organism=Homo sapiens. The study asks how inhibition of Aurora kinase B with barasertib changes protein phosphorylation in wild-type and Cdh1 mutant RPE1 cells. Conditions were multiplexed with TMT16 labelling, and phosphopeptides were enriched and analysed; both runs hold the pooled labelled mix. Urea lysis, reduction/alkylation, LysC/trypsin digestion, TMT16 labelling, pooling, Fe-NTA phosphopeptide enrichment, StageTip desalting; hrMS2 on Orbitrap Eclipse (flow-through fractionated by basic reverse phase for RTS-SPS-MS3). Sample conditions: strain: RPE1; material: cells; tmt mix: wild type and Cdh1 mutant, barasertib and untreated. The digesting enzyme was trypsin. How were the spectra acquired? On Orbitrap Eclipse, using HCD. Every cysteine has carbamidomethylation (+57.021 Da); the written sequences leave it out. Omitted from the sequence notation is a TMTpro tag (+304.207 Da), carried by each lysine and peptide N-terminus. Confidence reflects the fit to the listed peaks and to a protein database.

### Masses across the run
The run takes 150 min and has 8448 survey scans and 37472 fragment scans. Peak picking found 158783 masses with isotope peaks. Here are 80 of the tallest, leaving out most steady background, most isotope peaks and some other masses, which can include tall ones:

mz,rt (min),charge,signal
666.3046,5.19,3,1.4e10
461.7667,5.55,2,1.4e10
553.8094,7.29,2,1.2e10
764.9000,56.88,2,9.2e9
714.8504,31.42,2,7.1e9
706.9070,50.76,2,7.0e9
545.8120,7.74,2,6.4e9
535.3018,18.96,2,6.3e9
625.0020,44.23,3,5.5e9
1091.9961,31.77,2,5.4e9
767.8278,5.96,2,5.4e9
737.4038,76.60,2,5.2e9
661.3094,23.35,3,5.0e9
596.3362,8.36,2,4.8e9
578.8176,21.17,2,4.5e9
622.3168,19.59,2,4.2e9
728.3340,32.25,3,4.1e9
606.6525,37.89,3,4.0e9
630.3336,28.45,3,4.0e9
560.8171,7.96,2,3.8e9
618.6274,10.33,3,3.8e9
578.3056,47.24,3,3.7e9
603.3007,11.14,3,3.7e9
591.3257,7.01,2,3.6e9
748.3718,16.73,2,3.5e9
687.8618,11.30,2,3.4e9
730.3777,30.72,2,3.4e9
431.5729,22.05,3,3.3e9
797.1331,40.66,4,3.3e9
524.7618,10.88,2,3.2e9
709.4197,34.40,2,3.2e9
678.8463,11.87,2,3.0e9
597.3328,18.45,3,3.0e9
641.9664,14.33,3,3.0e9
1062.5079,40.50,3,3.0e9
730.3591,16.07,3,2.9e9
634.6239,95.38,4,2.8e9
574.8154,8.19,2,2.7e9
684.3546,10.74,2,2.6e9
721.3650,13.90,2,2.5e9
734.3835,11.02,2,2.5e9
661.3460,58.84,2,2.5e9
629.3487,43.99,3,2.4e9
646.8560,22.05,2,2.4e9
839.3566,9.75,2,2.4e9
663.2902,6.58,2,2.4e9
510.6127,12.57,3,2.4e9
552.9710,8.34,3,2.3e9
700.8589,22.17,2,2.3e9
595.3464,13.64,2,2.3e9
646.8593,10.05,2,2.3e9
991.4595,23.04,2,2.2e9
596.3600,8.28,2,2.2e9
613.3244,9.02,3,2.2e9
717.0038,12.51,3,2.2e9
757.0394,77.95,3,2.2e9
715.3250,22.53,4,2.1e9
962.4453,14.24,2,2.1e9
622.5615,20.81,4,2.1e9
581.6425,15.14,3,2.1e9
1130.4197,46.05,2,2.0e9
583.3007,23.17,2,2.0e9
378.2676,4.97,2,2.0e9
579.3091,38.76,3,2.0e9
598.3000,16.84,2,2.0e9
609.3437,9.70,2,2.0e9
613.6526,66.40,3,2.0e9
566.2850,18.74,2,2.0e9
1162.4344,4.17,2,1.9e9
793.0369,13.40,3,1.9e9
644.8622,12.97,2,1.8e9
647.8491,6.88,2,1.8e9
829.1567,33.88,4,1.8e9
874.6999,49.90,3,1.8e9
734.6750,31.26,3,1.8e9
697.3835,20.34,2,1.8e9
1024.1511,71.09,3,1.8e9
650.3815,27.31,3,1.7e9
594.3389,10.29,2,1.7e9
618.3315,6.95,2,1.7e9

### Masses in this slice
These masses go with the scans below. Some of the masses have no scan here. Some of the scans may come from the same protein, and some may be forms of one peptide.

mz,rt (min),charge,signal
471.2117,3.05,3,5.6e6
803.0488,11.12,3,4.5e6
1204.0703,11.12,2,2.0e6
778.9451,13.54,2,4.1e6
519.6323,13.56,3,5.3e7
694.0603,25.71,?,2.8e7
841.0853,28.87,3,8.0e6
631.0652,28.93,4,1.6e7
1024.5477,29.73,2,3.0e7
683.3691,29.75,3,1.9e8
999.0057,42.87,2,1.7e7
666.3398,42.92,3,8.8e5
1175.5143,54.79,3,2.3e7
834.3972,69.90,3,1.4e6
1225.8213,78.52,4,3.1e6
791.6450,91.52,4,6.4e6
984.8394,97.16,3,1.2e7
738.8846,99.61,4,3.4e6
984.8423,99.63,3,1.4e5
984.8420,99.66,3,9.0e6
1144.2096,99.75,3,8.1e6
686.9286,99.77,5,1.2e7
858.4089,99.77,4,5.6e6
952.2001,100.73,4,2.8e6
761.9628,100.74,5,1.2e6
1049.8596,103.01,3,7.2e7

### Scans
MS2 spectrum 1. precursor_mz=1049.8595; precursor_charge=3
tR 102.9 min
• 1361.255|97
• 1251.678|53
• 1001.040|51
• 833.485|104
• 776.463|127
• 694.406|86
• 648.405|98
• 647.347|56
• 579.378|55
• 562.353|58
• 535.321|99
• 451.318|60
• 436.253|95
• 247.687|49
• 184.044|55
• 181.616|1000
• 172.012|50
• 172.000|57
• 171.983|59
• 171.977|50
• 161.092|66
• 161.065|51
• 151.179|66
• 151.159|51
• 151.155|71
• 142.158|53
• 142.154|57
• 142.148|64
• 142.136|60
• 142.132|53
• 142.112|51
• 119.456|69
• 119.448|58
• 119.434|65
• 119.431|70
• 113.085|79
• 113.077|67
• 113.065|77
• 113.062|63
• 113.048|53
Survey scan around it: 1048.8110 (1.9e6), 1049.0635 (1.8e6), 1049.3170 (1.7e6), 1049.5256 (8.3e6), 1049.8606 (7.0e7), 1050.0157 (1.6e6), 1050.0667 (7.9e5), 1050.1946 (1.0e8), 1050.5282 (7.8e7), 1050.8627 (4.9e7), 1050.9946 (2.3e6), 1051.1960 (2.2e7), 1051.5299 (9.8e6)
Matched peaks:
y1 +K: 451.32
y2 +Q: 579.38
y3 +D: 694.41
y8: 1251.68
b1 +M: 436.25
b2 +V: 535.32
b3 +I: 648.41
b4 +Q: 776.46
b5 +G: 833.49
y2-NH3: 562.35
Rank 1: MVIQGPSS(ph)PQGEAMVTDVLEDQK
ID confidence: favoured, 65%
Alternatives: MVIQGPS(ph)SPQGEAMVTDVLEDQK - outside chance, 20%
The peaks do not settle the modification site.

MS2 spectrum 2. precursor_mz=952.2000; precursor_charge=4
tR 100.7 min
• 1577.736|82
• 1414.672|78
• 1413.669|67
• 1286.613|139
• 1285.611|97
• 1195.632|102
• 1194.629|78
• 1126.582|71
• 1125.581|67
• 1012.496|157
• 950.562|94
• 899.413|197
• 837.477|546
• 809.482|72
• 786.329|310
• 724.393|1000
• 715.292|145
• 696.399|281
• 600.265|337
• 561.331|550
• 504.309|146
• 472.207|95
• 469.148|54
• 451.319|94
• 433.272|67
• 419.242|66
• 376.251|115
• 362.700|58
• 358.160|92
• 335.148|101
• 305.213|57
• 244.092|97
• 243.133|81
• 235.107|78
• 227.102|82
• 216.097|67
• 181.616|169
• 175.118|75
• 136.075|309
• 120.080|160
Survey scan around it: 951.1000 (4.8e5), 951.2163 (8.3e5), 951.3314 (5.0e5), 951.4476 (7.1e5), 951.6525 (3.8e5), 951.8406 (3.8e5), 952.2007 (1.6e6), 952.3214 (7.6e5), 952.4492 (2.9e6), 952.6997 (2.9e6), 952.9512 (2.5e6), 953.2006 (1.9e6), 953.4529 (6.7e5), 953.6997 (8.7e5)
Matched peaks:
y1 +R: 175.12
y2 +C: 335.15
y3 +H: 472.21
y4 +Q: 600.27
y5 +D: 715.29
y6 +A: 786.33
y7 +I: 899.41
y8 +L: 1012.50
y9 +L: 1125.58
y10 +C: 1285.61
y11 +Q: 1413.67
b1 +A: 376.25
b2 +G: 433.27
b3 +A: 504.31
b4 +G: 561.33
b5 +Y: 724.39
b6 +I: 837.48
b7 +L: 950.56
b9 +ED: 1194.63
a5: 696.40
a6: 809.48
internal NT: 216.10
internal AY: 235.11
internal LE: 243.13
internal NE: 244.09
internal LED: 358.16
immonium F: 120.08
immonium Y: 136.08
intact tag: 305.21
y9+i: 1126.58
b9+i: 1195.63
y10+i: 1286.61
y11+i: 1414.67
Rank 1: AGAGYILEDFNEAQCNTAYQCLLIADQHCR
ID confidence: secure, 99%

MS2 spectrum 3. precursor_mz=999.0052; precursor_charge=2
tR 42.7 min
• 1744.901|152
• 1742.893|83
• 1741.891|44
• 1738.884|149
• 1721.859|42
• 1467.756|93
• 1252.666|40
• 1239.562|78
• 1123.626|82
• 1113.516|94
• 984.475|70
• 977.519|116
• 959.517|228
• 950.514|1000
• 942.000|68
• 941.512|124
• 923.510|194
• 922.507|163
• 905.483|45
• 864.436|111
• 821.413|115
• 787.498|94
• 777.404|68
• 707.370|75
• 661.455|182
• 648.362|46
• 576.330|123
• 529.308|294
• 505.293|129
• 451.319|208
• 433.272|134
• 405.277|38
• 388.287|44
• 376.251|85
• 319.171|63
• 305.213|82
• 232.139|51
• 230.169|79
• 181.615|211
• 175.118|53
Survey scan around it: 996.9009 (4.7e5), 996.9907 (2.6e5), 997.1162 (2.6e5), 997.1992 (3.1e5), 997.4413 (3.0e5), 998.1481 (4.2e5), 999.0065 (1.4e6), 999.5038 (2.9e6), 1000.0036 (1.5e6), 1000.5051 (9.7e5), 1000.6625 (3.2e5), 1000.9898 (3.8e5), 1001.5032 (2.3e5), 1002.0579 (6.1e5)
Matched peaks:
y1 +R: 175.12
y2 +G: 232.14
y3 +S: 319.17
y5 +PL: 529.31
b1 +Q: 433.27
b3 +SQ: 648.36
b4 +E: 777.40
b5 +S: 864.44
b6 +L: 977.52
y10-H3PO4: 922.51
b6-H2O: 959.52
a1: 405.28
intact tag: 305.21
Rank 1: QSQESLPGAVS(ph)PLSGR
ID confidence: secure, 99%

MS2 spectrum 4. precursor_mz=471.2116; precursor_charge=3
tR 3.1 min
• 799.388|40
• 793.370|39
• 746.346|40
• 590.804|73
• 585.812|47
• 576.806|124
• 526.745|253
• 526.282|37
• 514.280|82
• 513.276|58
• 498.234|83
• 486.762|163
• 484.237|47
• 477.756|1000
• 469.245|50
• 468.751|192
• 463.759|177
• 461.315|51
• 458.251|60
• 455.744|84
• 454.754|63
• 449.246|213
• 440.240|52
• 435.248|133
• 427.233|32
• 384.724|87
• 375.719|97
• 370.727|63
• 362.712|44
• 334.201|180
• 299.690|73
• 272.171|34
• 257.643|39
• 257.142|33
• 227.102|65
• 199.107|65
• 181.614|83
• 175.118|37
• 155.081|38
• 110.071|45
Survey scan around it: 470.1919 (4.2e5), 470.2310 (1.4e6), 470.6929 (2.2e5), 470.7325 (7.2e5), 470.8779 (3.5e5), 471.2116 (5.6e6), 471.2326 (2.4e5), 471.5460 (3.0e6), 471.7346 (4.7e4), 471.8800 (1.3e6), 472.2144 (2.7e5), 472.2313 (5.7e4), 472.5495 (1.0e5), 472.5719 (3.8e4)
Matched peaks:
b1 +R: 461.32
b2²⁺ +H: 299.69
b5²⁺ +S(ph)TE: 498.23
b6²⁺ +G: 526.75
b3-H3PO4²⁺: 334.20
b4-H3PO4²⁺: 384.72
b5-H3PO4²⁺: 449.25
b6-H3PO4²⁺: 477.76
b7-H3PO4²⁺: 526.28
b8-H3PO4²⁺: 590.80
internal GP: 155.08
internal PE-CO: 199.11
internal PE: 227.10
immonium H: 110.07
Rank 1: RHS(ph)TEGPED
ID confidence: probable, 90%
Alternatives: RHST(ph)EGPED - outside chance, 5%
The peaks do not settle the modification site.

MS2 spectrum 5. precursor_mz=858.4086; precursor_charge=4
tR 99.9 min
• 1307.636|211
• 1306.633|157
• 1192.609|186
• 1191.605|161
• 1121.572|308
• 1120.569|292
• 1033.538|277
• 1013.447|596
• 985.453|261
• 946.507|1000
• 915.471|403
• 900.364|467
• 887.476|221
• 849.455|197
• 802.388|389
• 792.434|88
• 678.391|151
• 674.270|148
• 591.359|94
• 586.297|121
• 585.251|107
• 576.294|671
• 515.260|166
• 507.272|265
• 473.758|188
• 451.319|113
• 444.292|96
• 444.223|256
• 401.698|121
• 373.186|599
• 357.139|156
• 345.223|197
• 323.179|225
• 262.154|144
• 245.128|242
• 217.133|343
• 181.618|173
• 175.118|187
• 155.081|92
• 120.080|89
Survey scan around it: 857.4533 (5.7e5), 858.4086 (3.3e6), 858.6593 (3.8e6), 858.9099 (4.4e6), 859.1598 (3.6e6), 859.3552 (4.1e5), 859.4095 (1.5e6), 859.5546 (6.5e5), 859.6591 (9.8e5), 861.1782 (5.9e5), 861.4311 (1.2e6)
Matched peaks:
y1 +R: 175.12
y3 +GL: 345.22
y4 +V: 444.29
y5 +F: 591.36
y6 +S: 678.39
y7 +N: 792.43
y8 +G: 849.46
y9 +P: 946.51
y9²⁺: 473.76
y10 +S: 1033.54
y11 +S: 1120.57
y12 +A: 1191.61
y13 +D: 1306.63
b2 +SD: 507.27
b3 +S(ph): 674.27
b5 +PE: 900.36
b6 +I: 1013.45
b3-H3PO4: 576.29
b5-H3PO4: 802.39
b6-H3PO4: 915.47
a6: 985.45
internal GP: 155.08
internal PF-CO: 217.13
internal PF: 245.13
internal GPSD: 357.14
internal PFQ: 373.19
internal PFQA: 444.22
internal PFQAA: 515.26
internal PSDGLD: 585.25
internal PFQAAA: 586.30
immonium F: 120.08
y11+i: 1121.57
y12+i: 1192.61
y13+i: 1307.64
Rank 1: SDS(ph)PEIPFQAAAGPSDGLDASSPGNSFVGLR
ID confidence: secure, 98%

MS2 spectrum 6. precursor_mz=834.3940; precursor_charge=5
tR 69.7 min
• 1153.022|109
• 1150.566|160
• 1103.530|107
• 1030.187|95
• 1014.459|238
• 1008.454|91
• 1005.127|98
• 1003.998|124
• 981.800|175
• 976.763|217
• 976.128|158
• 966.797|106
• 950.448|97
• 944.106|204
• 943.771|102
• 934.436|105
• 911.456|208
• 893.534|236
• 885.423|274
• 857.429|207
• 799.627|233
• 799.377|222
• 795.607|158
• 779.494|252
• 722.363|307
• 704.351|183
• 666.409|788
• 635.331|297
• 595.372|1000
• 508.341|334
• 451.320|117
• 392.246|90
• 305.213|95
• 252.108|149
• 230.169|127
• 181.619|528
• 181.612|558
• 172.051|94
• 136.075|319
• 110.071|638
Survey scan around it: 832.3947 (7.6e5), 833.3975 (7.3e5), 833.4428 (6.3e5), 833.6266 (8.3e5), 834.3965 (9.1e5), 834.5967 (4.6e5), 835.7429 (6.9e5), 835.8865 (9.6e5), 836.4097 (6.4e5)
Matched peaks:
y1 +K: 451.32
y2 +G: 508.34
y3 +S: 595.37
y4 +A: 666.41
y5 +L: 779.49
y6 +N: 893.53
b1 +S: 392.25
b3 +QD: 635.33
b4 +S: 722.36
b5 +Y: 885.42
b4-H2O: 704.35
b8-H3PO4: 1150.57
b14-H3PO4²⁺: 911.46
a5: 857.43
internal HN: 252.11
immonium H: 110.07
immonium Y: 136.08
intact tag: 305.21
Rank 1: SQDSYPVS(ph)PRPFSSPSMS(ph)PSHGMNIHNLASGK
ID confidence: outside chance, 35%
Alternatives: SQDSYPVS(ph)PRPFSSPSMSPS(ph)HGMNIHNLASGK - outside chance, 10%; SQDSYPVSPRPFSS(ph)PSMS(ph)PSHGMNIHNLASGK - outside chance, 10%; SQDSYPVS(ph)PRPFSS(ph)PSMSPSHGMNIHNLASGK - outside chance, 10%
The peaks do not settle the modification site.

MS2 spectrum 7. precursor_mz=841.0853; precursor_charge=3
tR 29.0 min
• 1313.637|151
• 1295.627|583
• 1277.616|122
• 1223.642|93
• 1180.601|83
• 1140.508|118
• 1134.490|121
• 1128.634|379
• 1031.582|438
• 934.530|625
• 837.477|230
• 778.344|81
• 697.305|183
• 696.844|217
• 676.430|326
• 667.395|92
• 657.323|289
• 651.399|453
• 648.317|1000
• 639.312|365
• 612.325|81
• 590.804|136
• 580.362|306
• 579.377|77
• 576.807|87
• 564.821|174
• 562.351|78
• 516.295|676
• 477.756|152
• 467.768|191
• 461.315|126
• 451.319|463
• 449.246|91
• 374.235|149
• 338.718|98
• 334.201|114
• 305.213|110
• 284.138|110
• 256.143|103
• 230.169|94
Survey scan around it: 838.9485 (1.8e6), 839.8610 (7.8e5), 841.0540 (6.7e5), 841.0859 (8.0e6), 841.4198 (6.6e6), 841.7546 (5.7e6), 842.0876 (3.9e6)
Matched peaks:
y1 +K: 451.32
y2 +E: 580.36
y3 +A: 651.40
y4 +W: 837.48
y5 +P: 934.53
y5²⁺: 467.77
y6 +P: 1031.58
y6²⁺: 516.30
y7 +P: 1128.63
y7²⁺: 564.82
b1 +R: 461.32
b9²⁺: 697.31
y2-H2O: 562.35
b3-H3PO4: 667.40
b3-H3PO4²⁺: 334.20
b5-H3PO4²⁺: 449.25
b6-H3PO4²⁺: 477.76
b8-H3PO4: 1180.60
b8-H3PO4²⁺: 590.80
b9-H3PO4: 1295.63
b9-H3PO4²⁺: 648.32
b10-H3PO4²⁺: 696.84
internal PW-CO: 256.14
internal PW: 284.14
intact tag: 305.21
Rank 1: RHS(ph)TEGPEDPPPWAEK
ID confidence: secure, 98%

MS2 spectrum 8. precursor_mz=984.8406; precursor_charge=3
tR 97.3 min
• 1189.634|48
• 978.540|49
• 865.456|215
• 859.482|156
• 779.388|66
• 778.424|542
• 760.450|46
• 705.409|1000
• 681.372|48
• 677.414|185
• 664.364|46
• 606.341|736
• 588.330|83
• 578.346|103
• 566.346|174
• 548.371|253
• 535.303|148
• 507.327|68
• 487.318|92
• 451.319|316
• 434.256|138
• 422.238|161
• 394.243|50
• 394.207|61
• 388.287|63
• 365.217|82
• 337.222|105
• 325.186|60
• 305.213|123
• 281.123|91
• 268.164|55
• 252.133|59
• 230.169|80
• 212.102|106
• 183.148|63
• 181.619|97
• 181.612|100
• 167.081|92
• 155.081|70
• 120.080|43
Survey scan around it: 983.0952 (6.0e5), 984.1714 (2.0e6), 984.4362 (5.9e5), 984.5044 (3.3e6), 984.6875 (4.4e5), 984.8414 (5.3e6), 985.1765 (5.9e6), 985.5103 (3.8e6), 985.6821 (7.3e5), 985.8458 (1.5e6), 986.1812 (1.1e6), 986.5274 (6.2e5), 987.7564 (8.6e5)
Matched peaks:
y1 +K: 451.32
y2 +D: 566.35
y3 +D: 681.37
y4 +P: 778.42
y5 +S: 865.46
y6 +L: 978.54
y8 +PN: 1189.63
b1 +E: 434.26
b2 +T: 535.30
b3 +A: 606.34
b4 +V: 705.41
b6 +PG: 859.48
b3-H2O: 588.33
a3: 578.35
a4: 677.41
internal PG: 155.08
internal PN: 212.10
internal PGP: 252.13
internal AVP: 268.16
internal PNL: 325.19
internal PGPL: 365.22
internal PGPLG: 422.24
intact tag: 305.21
Rank 1: ETAVPGPLGIEDIS(ph)PNLSPDDK
ID confidence: secure, 99%

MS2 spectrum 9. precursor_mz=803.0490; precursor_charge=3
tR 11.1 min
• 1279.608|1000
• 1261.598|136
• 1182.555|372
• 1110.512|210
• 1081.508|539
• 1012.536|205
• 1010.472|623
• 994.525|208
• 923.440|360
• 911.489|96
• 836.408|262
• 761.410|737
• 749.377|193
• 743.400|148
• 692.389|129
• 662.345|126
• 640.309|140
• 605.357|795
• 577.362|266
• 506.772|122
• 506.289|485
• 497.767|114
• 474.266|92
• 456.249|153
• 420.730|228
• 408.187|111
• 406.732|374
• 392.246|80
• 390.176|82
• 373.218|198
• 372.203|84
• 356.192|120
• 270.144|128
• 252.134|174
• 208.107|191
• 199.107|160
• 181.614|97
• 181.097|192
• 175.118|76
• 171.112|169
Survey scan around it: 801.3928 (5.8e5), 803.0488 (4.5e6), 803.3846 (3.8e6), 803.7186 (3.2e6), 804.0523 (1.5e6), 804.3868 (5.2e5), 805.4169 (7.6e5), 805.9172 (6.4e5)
Matched peaks:
y1 +R: 175.12
y3 +PT: 373.22
y4 +T: 474.27
y6 +ST: 662.35
y7 +S: 749.38
y8 +S: 836.41
y9 +S: 923.44
y10 +S: 1010.47
y11 +A: 1081.51
y12 +T: 1182.56
y13 +P: 1279.61
y13²⁺: 640.31
b1 +S: 392.25
b2 +N: 506.29
b3 +V: 605.36
b4 +S: 692.39
y3-NH3: 356.19
y13-H2O: 1261.60
b5-H3PO4: 761.41
b8-H2O: 1110.51
a3: 577.36
internal TP-CO: 171.11
internal TP-H2O: 181.10
internal TP: 199.11
internal PAT-H2O: 252.13
internal PAT: 270.14
Rank 1: SNVSS(ph)PATPTASSSSSTTPTR
ID confidence: secure, 98%

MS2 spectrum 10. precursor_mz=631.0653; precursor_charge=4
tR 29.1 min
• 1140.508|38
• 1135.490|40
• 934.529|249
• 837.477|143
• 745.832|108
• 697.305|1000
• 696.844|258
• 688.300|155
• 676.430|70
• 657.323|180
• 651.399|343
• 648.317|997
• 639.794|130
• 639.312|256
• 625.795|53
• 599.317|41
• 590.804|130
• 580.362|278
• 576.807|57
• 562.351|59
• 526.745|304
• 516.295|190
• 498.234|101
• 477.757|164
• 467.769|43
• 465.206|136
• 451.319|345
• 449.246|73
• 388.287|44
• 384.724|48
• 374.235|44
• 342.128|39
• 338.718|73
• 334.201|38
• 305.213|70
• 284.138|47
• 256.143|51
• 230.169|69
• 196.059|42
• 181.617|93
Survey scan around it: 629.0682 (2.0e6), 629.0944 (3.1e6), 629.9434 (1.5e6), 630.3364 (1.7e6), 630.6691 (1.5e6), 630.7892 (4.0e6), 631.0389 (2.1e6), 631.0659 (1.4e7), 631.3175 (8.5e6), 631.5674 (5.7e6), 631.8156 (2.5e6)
The same neutral mass as scan 7, at another charge and at about the same time. The peaks in common include scan 7's b9²⁺, y1, y2, y3, y4, y5, y5²⁺ and y6²⁺.
Matched peaks:
y1 +K: 451.32
y2 +E: 580.36
y3 +A: 651.40
y4 +W: 837.48
y5 +P: 934.53
y5²⁺: 467.77
y6²⁺ +P: 516.30
b5²⁺: 498.23
b6²⁺ +G: 526.75
b8²⁺ +PE: 639.79
b9²⁺ +D: 697.31
b9³⁺: 465.21
b10²⁺ +P: 745.83
y2-H2O: 562.35
b3-H3PO4²⁺: 334.20
b4-H3PO4²⁺: 384.72
b5-H3PO4²⁺: 449.25
b6-H3PO4²⁺: 477.76
b8-H3PO4²⁺: 590.80
b9-H3PO4²⁺: 648.32
b9-H2O²⁺: 688.30
b10-H3PO4²⁺: 696.84
internal PW-CO: 256.14
internal PW: 284.14
internal PED: 342.13
intact tag: 305.21
Rank 1: RHS(ph)TEGPEDPPPWAEK
ID confidence: favoured, 75%
Alternatives: RHST(ph)EGPEDPPPWAEK - outside chance, 25%
The peaks do not settle the modification site.

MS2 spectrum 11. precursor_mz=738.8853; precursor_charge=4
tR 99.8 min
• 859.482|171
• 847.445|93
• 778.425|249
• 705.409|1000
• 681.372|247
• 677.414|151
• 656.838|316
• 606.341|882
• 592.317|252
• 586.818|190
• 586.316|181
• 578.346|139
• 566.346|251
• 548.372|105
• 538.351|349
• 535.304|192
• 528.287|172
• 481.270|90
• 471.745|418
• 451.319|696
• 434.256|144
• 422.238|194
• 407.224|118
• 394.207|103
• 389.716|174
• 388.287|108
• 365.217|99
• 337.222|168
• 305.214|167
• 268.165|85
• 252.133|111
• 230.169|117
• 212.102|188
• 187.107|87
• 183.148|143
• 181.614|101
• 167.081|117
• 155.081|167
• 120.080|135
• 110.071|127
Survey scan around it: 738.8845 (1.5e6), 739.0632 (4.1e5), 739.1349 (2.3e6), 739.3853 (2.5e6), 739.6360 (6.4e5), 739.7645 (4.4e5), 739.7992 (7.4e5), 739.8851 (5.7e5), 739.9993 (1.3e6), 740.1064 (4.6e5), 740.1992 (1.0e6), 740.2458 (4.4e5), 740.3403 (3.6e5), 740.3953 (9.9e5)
The same neutral mass as scan 8, at another charge, but 3 min later. A modification may sit on another residue here, which would move the fragments between the two sites. The peaks in common include that scan's b2, b3, b4, b6, y1, y2, y3 and y4.
Matched peaks:
y1 +K: 451.32
y2 +D: 566.35
y3 +D: 681.37
y4 +P: 778.43
y4²⁺: 389.72
b1 +E: 434.26
b2 +T: 535.30
b3 +A: 606.34
b4 +V: 705.41
b6 +PG: 859.48
y5-H3PO4: 847.45
y8-H3PO4²⁺: 586.32
a3: 578.35
a4: 677.41
internal PG: 155.08
internal PN: 212.10
internal PGP: 252.13
internal AVP: 268.17
internal PGPL: 365.22
internal PGPLG: 422.24
intact tag: 305.21
y8-H3PO4²⁺+i: 586.82
Rank 1: ETAVPGPLGIEDISPNLS(ph)PDDK
ID confidence: probable, 95%

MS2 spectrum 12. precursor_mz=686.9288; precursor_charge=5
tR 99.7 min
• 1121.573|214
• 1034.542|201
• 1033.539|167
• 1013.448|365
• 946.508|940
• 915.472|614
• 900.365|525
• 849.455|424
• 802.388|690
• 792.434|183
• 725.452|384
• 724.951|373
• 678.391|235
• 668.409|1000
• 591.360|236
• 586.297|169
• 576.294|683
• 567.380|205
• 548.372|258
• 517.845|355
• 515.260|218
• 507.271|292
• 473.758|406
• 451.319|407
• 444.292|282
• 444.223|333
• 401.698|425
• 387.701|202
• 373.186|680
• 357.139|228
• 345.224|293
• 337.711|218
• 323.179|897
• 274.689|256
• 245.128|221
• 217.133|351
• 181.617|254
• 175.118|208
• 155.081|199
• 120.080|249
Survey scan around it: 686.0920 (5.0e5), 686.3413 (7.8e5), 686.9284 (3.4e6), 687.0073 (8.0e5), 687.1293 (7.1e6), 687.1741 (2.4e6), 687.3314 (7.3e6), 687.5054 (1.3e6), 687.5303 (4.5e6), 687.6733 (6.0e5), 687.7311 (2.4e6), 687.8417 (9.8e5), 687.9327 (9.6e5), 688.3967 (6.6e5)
Same neutral mass as scan 5, in a different charge state and at about the same time. The peaks in common include scan 5's y4, y5, y6, y7, y8, y9, y9²⁺ and y10.
Matched peaks:
y1 +R: 175.12
y3 +GL: 345.22
y4 +V: 444.29
y5 +F: 591.36
y6 +S: 678.39
y7 +N: 792.43
y8 +G: 849.46
y9 +P: 946.51
y9²⁺: 473.76
y10 +S: 1033.54
b2 +SD: 507.27
b5 +S(ph)PE: 900.37
b6 +I: 1013.45
b3-H3PO4: 576.29
b5-H3PO4: 802.39
b6-H3PO4: 915.47
internal GP: 155.08
internal PF-CO: 217.13
internal PF: 245.13
internal GPSD: 357.14
internal PFQ: 373.19
internal PFQA: 444.22
internal PFQAA: 515.26
internal PFQAAA: 586.30
immonium F: 120.08
y10+i: 1034.54
Rank 1: SDS(ph)PEIPFQAAAGPSDGLDASSPGNSFVGLR
ID confidence: probable, 90%

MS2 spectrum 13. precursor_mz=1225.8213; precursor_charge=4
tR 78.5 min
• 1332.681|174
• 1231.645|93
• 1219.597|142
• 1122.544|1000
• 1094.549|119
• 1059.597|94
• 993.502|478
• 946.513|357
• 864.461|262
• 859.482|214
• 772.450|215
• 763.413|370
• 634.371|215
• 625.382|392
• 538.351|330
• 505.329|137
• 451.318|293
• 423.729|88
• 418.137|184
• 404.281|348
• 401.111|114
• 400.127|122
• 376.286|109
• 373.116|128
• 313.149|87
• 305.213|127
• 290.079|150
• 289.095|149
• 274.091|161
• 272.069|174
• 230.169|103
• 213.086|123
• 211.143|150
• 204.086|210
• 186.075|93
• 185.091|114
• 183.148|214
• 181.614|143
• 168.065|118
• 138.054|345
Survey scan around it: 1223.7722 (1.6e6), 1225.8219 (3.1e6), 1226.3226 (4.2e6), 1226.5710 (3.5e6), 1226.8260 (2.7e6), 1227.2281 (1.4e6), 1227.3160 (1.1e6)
Matched peaks:
y1 +K: 451.32
y2 +S: 538.35
y3 +S: 625.38
y4 +F: 772.45
y5 +S: 859.48
y6 +S: 946.51
y7 +I: 1059.60
y9 +GD: 1231.65
b1 +V: 404.28
b2 +T: 505.33
b3 +E: 634.37
b4 +E: 763.41
b5 +T: 864.46
b6 +E: 993.50
b7 +E: 1122.54
b8 +P: 1219.60
b9 +I: 1332.68
a1: 376.29
a7: 1094.55
internal PI-CO: 183.15
internal SP: 185.09
internal PI: 211.14
internal EC-H2O: 272.07
internal CQ: 289.10
internal EC: 290.08
internal PSQ: 313.15
internal ECQ-H2O: 400.13
internal ECQ: 418.14
intact tag: 305.21
Rank 1: VTEETEEPIVECQECETEVSPSQTGGSSGDLGDISSFSSK
ID confidence: probable, 90%

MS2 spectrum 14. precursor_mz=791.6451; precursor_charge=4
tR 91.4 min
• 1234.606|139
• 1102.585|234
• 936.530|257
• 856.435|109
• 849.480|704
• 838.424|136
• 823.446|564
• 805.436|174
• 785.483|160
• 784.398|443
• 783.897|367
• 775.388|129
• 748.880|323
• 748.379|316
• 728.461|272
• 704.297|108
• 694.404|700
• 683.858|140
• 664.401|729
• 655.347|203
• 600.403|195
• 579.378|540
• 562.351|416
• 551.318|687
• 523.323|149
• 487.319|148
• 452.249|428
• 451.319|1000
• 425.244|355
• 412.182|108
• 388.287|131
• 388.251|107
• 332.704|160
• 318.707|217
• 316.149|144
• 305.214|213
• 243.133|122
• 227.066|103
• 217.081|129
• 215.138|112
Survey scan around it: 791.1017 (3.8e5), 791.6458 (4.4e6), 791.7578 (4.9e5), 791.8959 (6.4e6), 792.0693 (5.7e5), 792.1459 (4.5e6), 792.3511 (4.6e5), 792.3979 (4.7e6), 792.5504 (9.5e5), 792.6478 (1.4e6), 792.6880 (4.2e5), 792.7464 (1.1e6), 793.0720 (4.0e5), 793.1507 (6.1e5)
Matched peaks:
y1 +K: 451.32
y2 +Q: 579.38
y3 +D: 694.40
y4 +E: 823.45
y5 +L: 936.53
b1 +M(ox): 452.25
b2 +V: 551.32
b3 +I: 664.40
b5 +QG: 849.48
y2-NH3: 562.35
y4-H2O: 805.44
b2-CH4SO: 487.32
b3-CH4SO: 600.40
b4-CH4SO: 728.46
b5-CH4SO: 785.48
b8-H3PO4: 1102.59
a2: 523.32
internal LE-CO: 215.14
internal TD: 217.08
internal LE: 243.13
internal VTD: 316.15
internal PQGE: 412.18
intact tag: 305.21
Rank 1: M(ox)VIQGPSS(ph)PQGEAMVTDVLEDQK
ID confidence: favoured, 65%
Alternatives: M(ox)VIQGPS(ph)SPQGEAMVTDVLEDQK - outside chance, 20%; M(ox)VIQGPSSPQGEAMVT(ph)DVLEDQK - outside chance, 5%
The peaks do not settle the modification site.

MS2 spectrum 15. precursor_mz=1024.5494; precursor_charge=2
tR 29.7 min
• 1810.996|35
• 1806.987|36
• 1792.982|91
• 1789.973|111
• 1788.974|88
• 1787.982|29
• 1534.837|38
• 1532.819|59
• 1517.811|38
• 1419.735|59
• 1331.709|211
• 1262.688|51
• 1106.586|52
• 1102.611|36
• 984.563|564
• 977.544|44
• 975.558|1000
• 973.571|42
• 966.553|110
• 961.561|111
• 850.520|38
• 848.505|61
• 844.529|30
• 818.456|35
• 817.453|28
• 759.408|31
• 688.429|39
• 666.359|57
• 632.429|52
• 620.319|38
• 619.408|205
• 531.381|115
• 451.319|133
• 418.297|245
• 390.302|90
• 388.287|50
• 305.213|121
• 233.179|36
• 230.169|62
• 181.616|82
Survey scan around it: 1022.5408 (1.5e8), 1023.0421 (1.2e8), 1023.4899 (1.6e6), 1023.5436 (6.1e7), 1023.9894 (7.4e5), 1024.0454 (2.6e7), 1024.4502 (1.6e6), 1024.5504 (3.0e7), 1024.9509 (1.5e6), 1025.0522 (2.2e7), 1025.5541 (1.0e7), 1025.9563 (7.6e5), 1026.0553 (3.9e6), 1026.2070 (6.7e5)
Matched peaks:
y1 +K: 451.32
y3 +PA: 619.41
b1 +L: 418.30
b2 +I: 531.38
b3 +T: 632.43
b5 +SE: 848.51
b6 +E: 977.54
b7 +E: 1106.59
b8 +R: 1262.69
y4-H3PO4: 688.43
y5-H3PO4: 844.53
y6-H3PO4: 973.57
y7-H3PO4: 1102.61
y10-H3PO4: 1419.74
y11-H3PO4: 1532.82
b9-H3PO4: 1331.71
b9-H3PO4²⁺: 666.36
a1: 390.30
precursor-H3PO4²⁺: 975.56
intact tag: 305.21
Rank 1: LITSEEERS(ph)PAK
ID confidence: secure, 99%

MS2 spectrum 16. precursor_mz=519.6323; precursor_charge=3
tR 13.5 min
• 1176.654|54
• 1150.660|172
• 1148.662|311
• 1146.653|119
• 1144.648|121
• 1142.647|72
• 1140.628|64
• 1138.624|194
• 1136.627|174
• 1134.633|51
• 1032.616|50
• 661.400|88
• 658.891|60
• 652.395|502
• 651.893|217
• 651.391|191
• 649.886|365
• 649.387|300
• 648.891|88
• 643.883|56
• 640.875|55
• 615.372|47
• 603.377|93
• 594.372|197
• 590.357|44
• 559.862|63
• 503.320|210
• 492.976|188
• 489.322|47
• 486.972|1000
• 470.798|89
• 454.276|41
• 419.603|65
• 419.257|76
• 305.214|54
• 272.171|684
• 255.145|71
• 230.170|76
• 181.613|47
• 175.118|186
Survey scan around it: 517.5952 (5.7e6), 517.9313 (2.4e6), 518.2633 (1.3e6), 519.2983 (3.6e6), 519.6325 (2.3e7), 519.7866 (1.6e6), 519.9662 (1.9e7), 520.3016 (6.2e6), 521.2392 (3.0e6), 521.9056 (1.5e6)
Matched peaks:
y1 +R: 175.12
y2 +P: 272.17
y7: 1138.62
b2 +GG: 419.26
b5²⁺ +PGK: 503.32
b6²⁺ +L: 559.86
y2-NH3: 255.15
y4-H3PO4: 454.28
b7-H3PO4²⁺: 594.37
precursor-H3PO4³⁺: 486.97
intact tag: 305.21
Rank 1: GGPGKLS(ph)PR
ID confidence: secure, 99%

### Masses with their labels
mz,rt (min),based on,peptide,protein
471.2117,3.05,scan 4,RHS(ph)TEGPED (site uncertain),ANKRD34A
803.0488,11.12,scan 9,SNVSS(ph)PATPTASSSSSTTPTR,TP53BP1
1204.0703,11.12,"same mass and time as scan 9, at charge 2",SNVSS(ph)PATPTASSSSSTTPTR,TP53BP1
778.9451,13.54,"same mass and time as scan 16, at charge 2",GGPGKLS(ph)PR,TP53BP1
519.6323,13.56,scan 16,GGPGKLS(ph)PR,TP53BP1
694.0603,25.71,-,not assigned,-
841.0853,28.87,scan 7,RHS(ph)TEGPEDPPPWAEK,ANKRD34A
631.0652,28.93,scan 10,RHS(ph)TEGPEDPPPWAEK (site uncertain),ANKRD34A
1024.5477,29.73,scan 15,LITSEEERS(ph)PAK,TP53BP1
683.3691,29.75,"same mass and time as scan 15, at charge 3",LITSEEERS(ph)PAK,TP53BP1
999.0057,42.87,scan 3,QSQESLPGAVS(ph)PLSGR,ANKRD34A
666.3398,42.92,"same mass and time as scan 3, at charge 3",QSQESLPGAVS(ph)PLSGR,ANKRD34A
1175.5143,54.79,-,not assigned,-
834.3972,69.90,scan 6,SQDSYPVS(ph)PRPFSSPSMS(ph)PSHGMNIHNLASGK (only a guess),"RANBP9, if the peptide is right"
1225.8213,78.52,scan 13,VTEETEEPIVECQECETEVSPSQTGGSSGDLGDISSFSSK,TP53BP1
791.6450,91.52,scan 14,M(ox)VIQGPSS(ph)PQGEAMVTDVLEDQK (site uncertain),TP53BP1
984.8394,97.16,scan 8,ETAVPGPLGIEDIS(ph)PNLSPDDK,TP53BP1
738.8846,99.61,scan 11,ETAVPGPLGIEDISPNLS(ph)PDDK,TP53BP1
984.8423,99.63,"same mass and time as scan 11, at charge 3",ETAVPGPLGIEDISPNLS(ph)PDDK,TP53BP1
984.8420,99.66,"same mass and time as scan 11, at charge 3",ETAVPGPLGIEDISPNLS(ph)PDDK,TP53BP1
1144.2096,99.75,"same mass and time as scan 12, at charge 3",SDS(ph)PEIPFQAAAGPSDGLDASSPGNSFVGLR,TP53BP1
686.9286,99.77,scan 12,SDS(ph)PEIPFQAAAGPSDGLDASSPGNSFVGLR,TP53BP1
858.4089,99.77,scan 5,SDS(ph)PEIPFQAAAGPSDGLDASSPGNSFVGLR,TP53BP1
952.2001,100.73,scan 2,AGAGYILEDFNEAQCNTAYQCLLIADQHCR,TP53BP1
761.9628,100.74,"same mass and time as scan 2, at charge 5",AGAGYILEDFNEAQCNTAYQCLLIADQHCR,TP53BP1
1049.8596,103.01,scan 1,MVIQGPSS(ph)PQGEAMVTDVLEDQK (site uncertain),TP53BP1

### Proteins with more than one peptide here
- Scans 1, 2, 5, 8, 9, 11, 12, 13, 14, 15 and 16: 8 peptides of TP53-binding protein 1 (TP53BP1, Q12888). These scans cover residues 1107-1129, 1269-1308, 1356-1364, 1413-1434, 1460-1490, 1631-1651, 1670-1681 and 1782-1811 of its 1972 residues.
- Scans 3, 4, 7 and 10: 3 peptides of Ankyrin repeat domain-containing protein 34A (ANKRD34A, Q69YU3). These scans cover residues 289-304 and 382-397 of its 496 residues.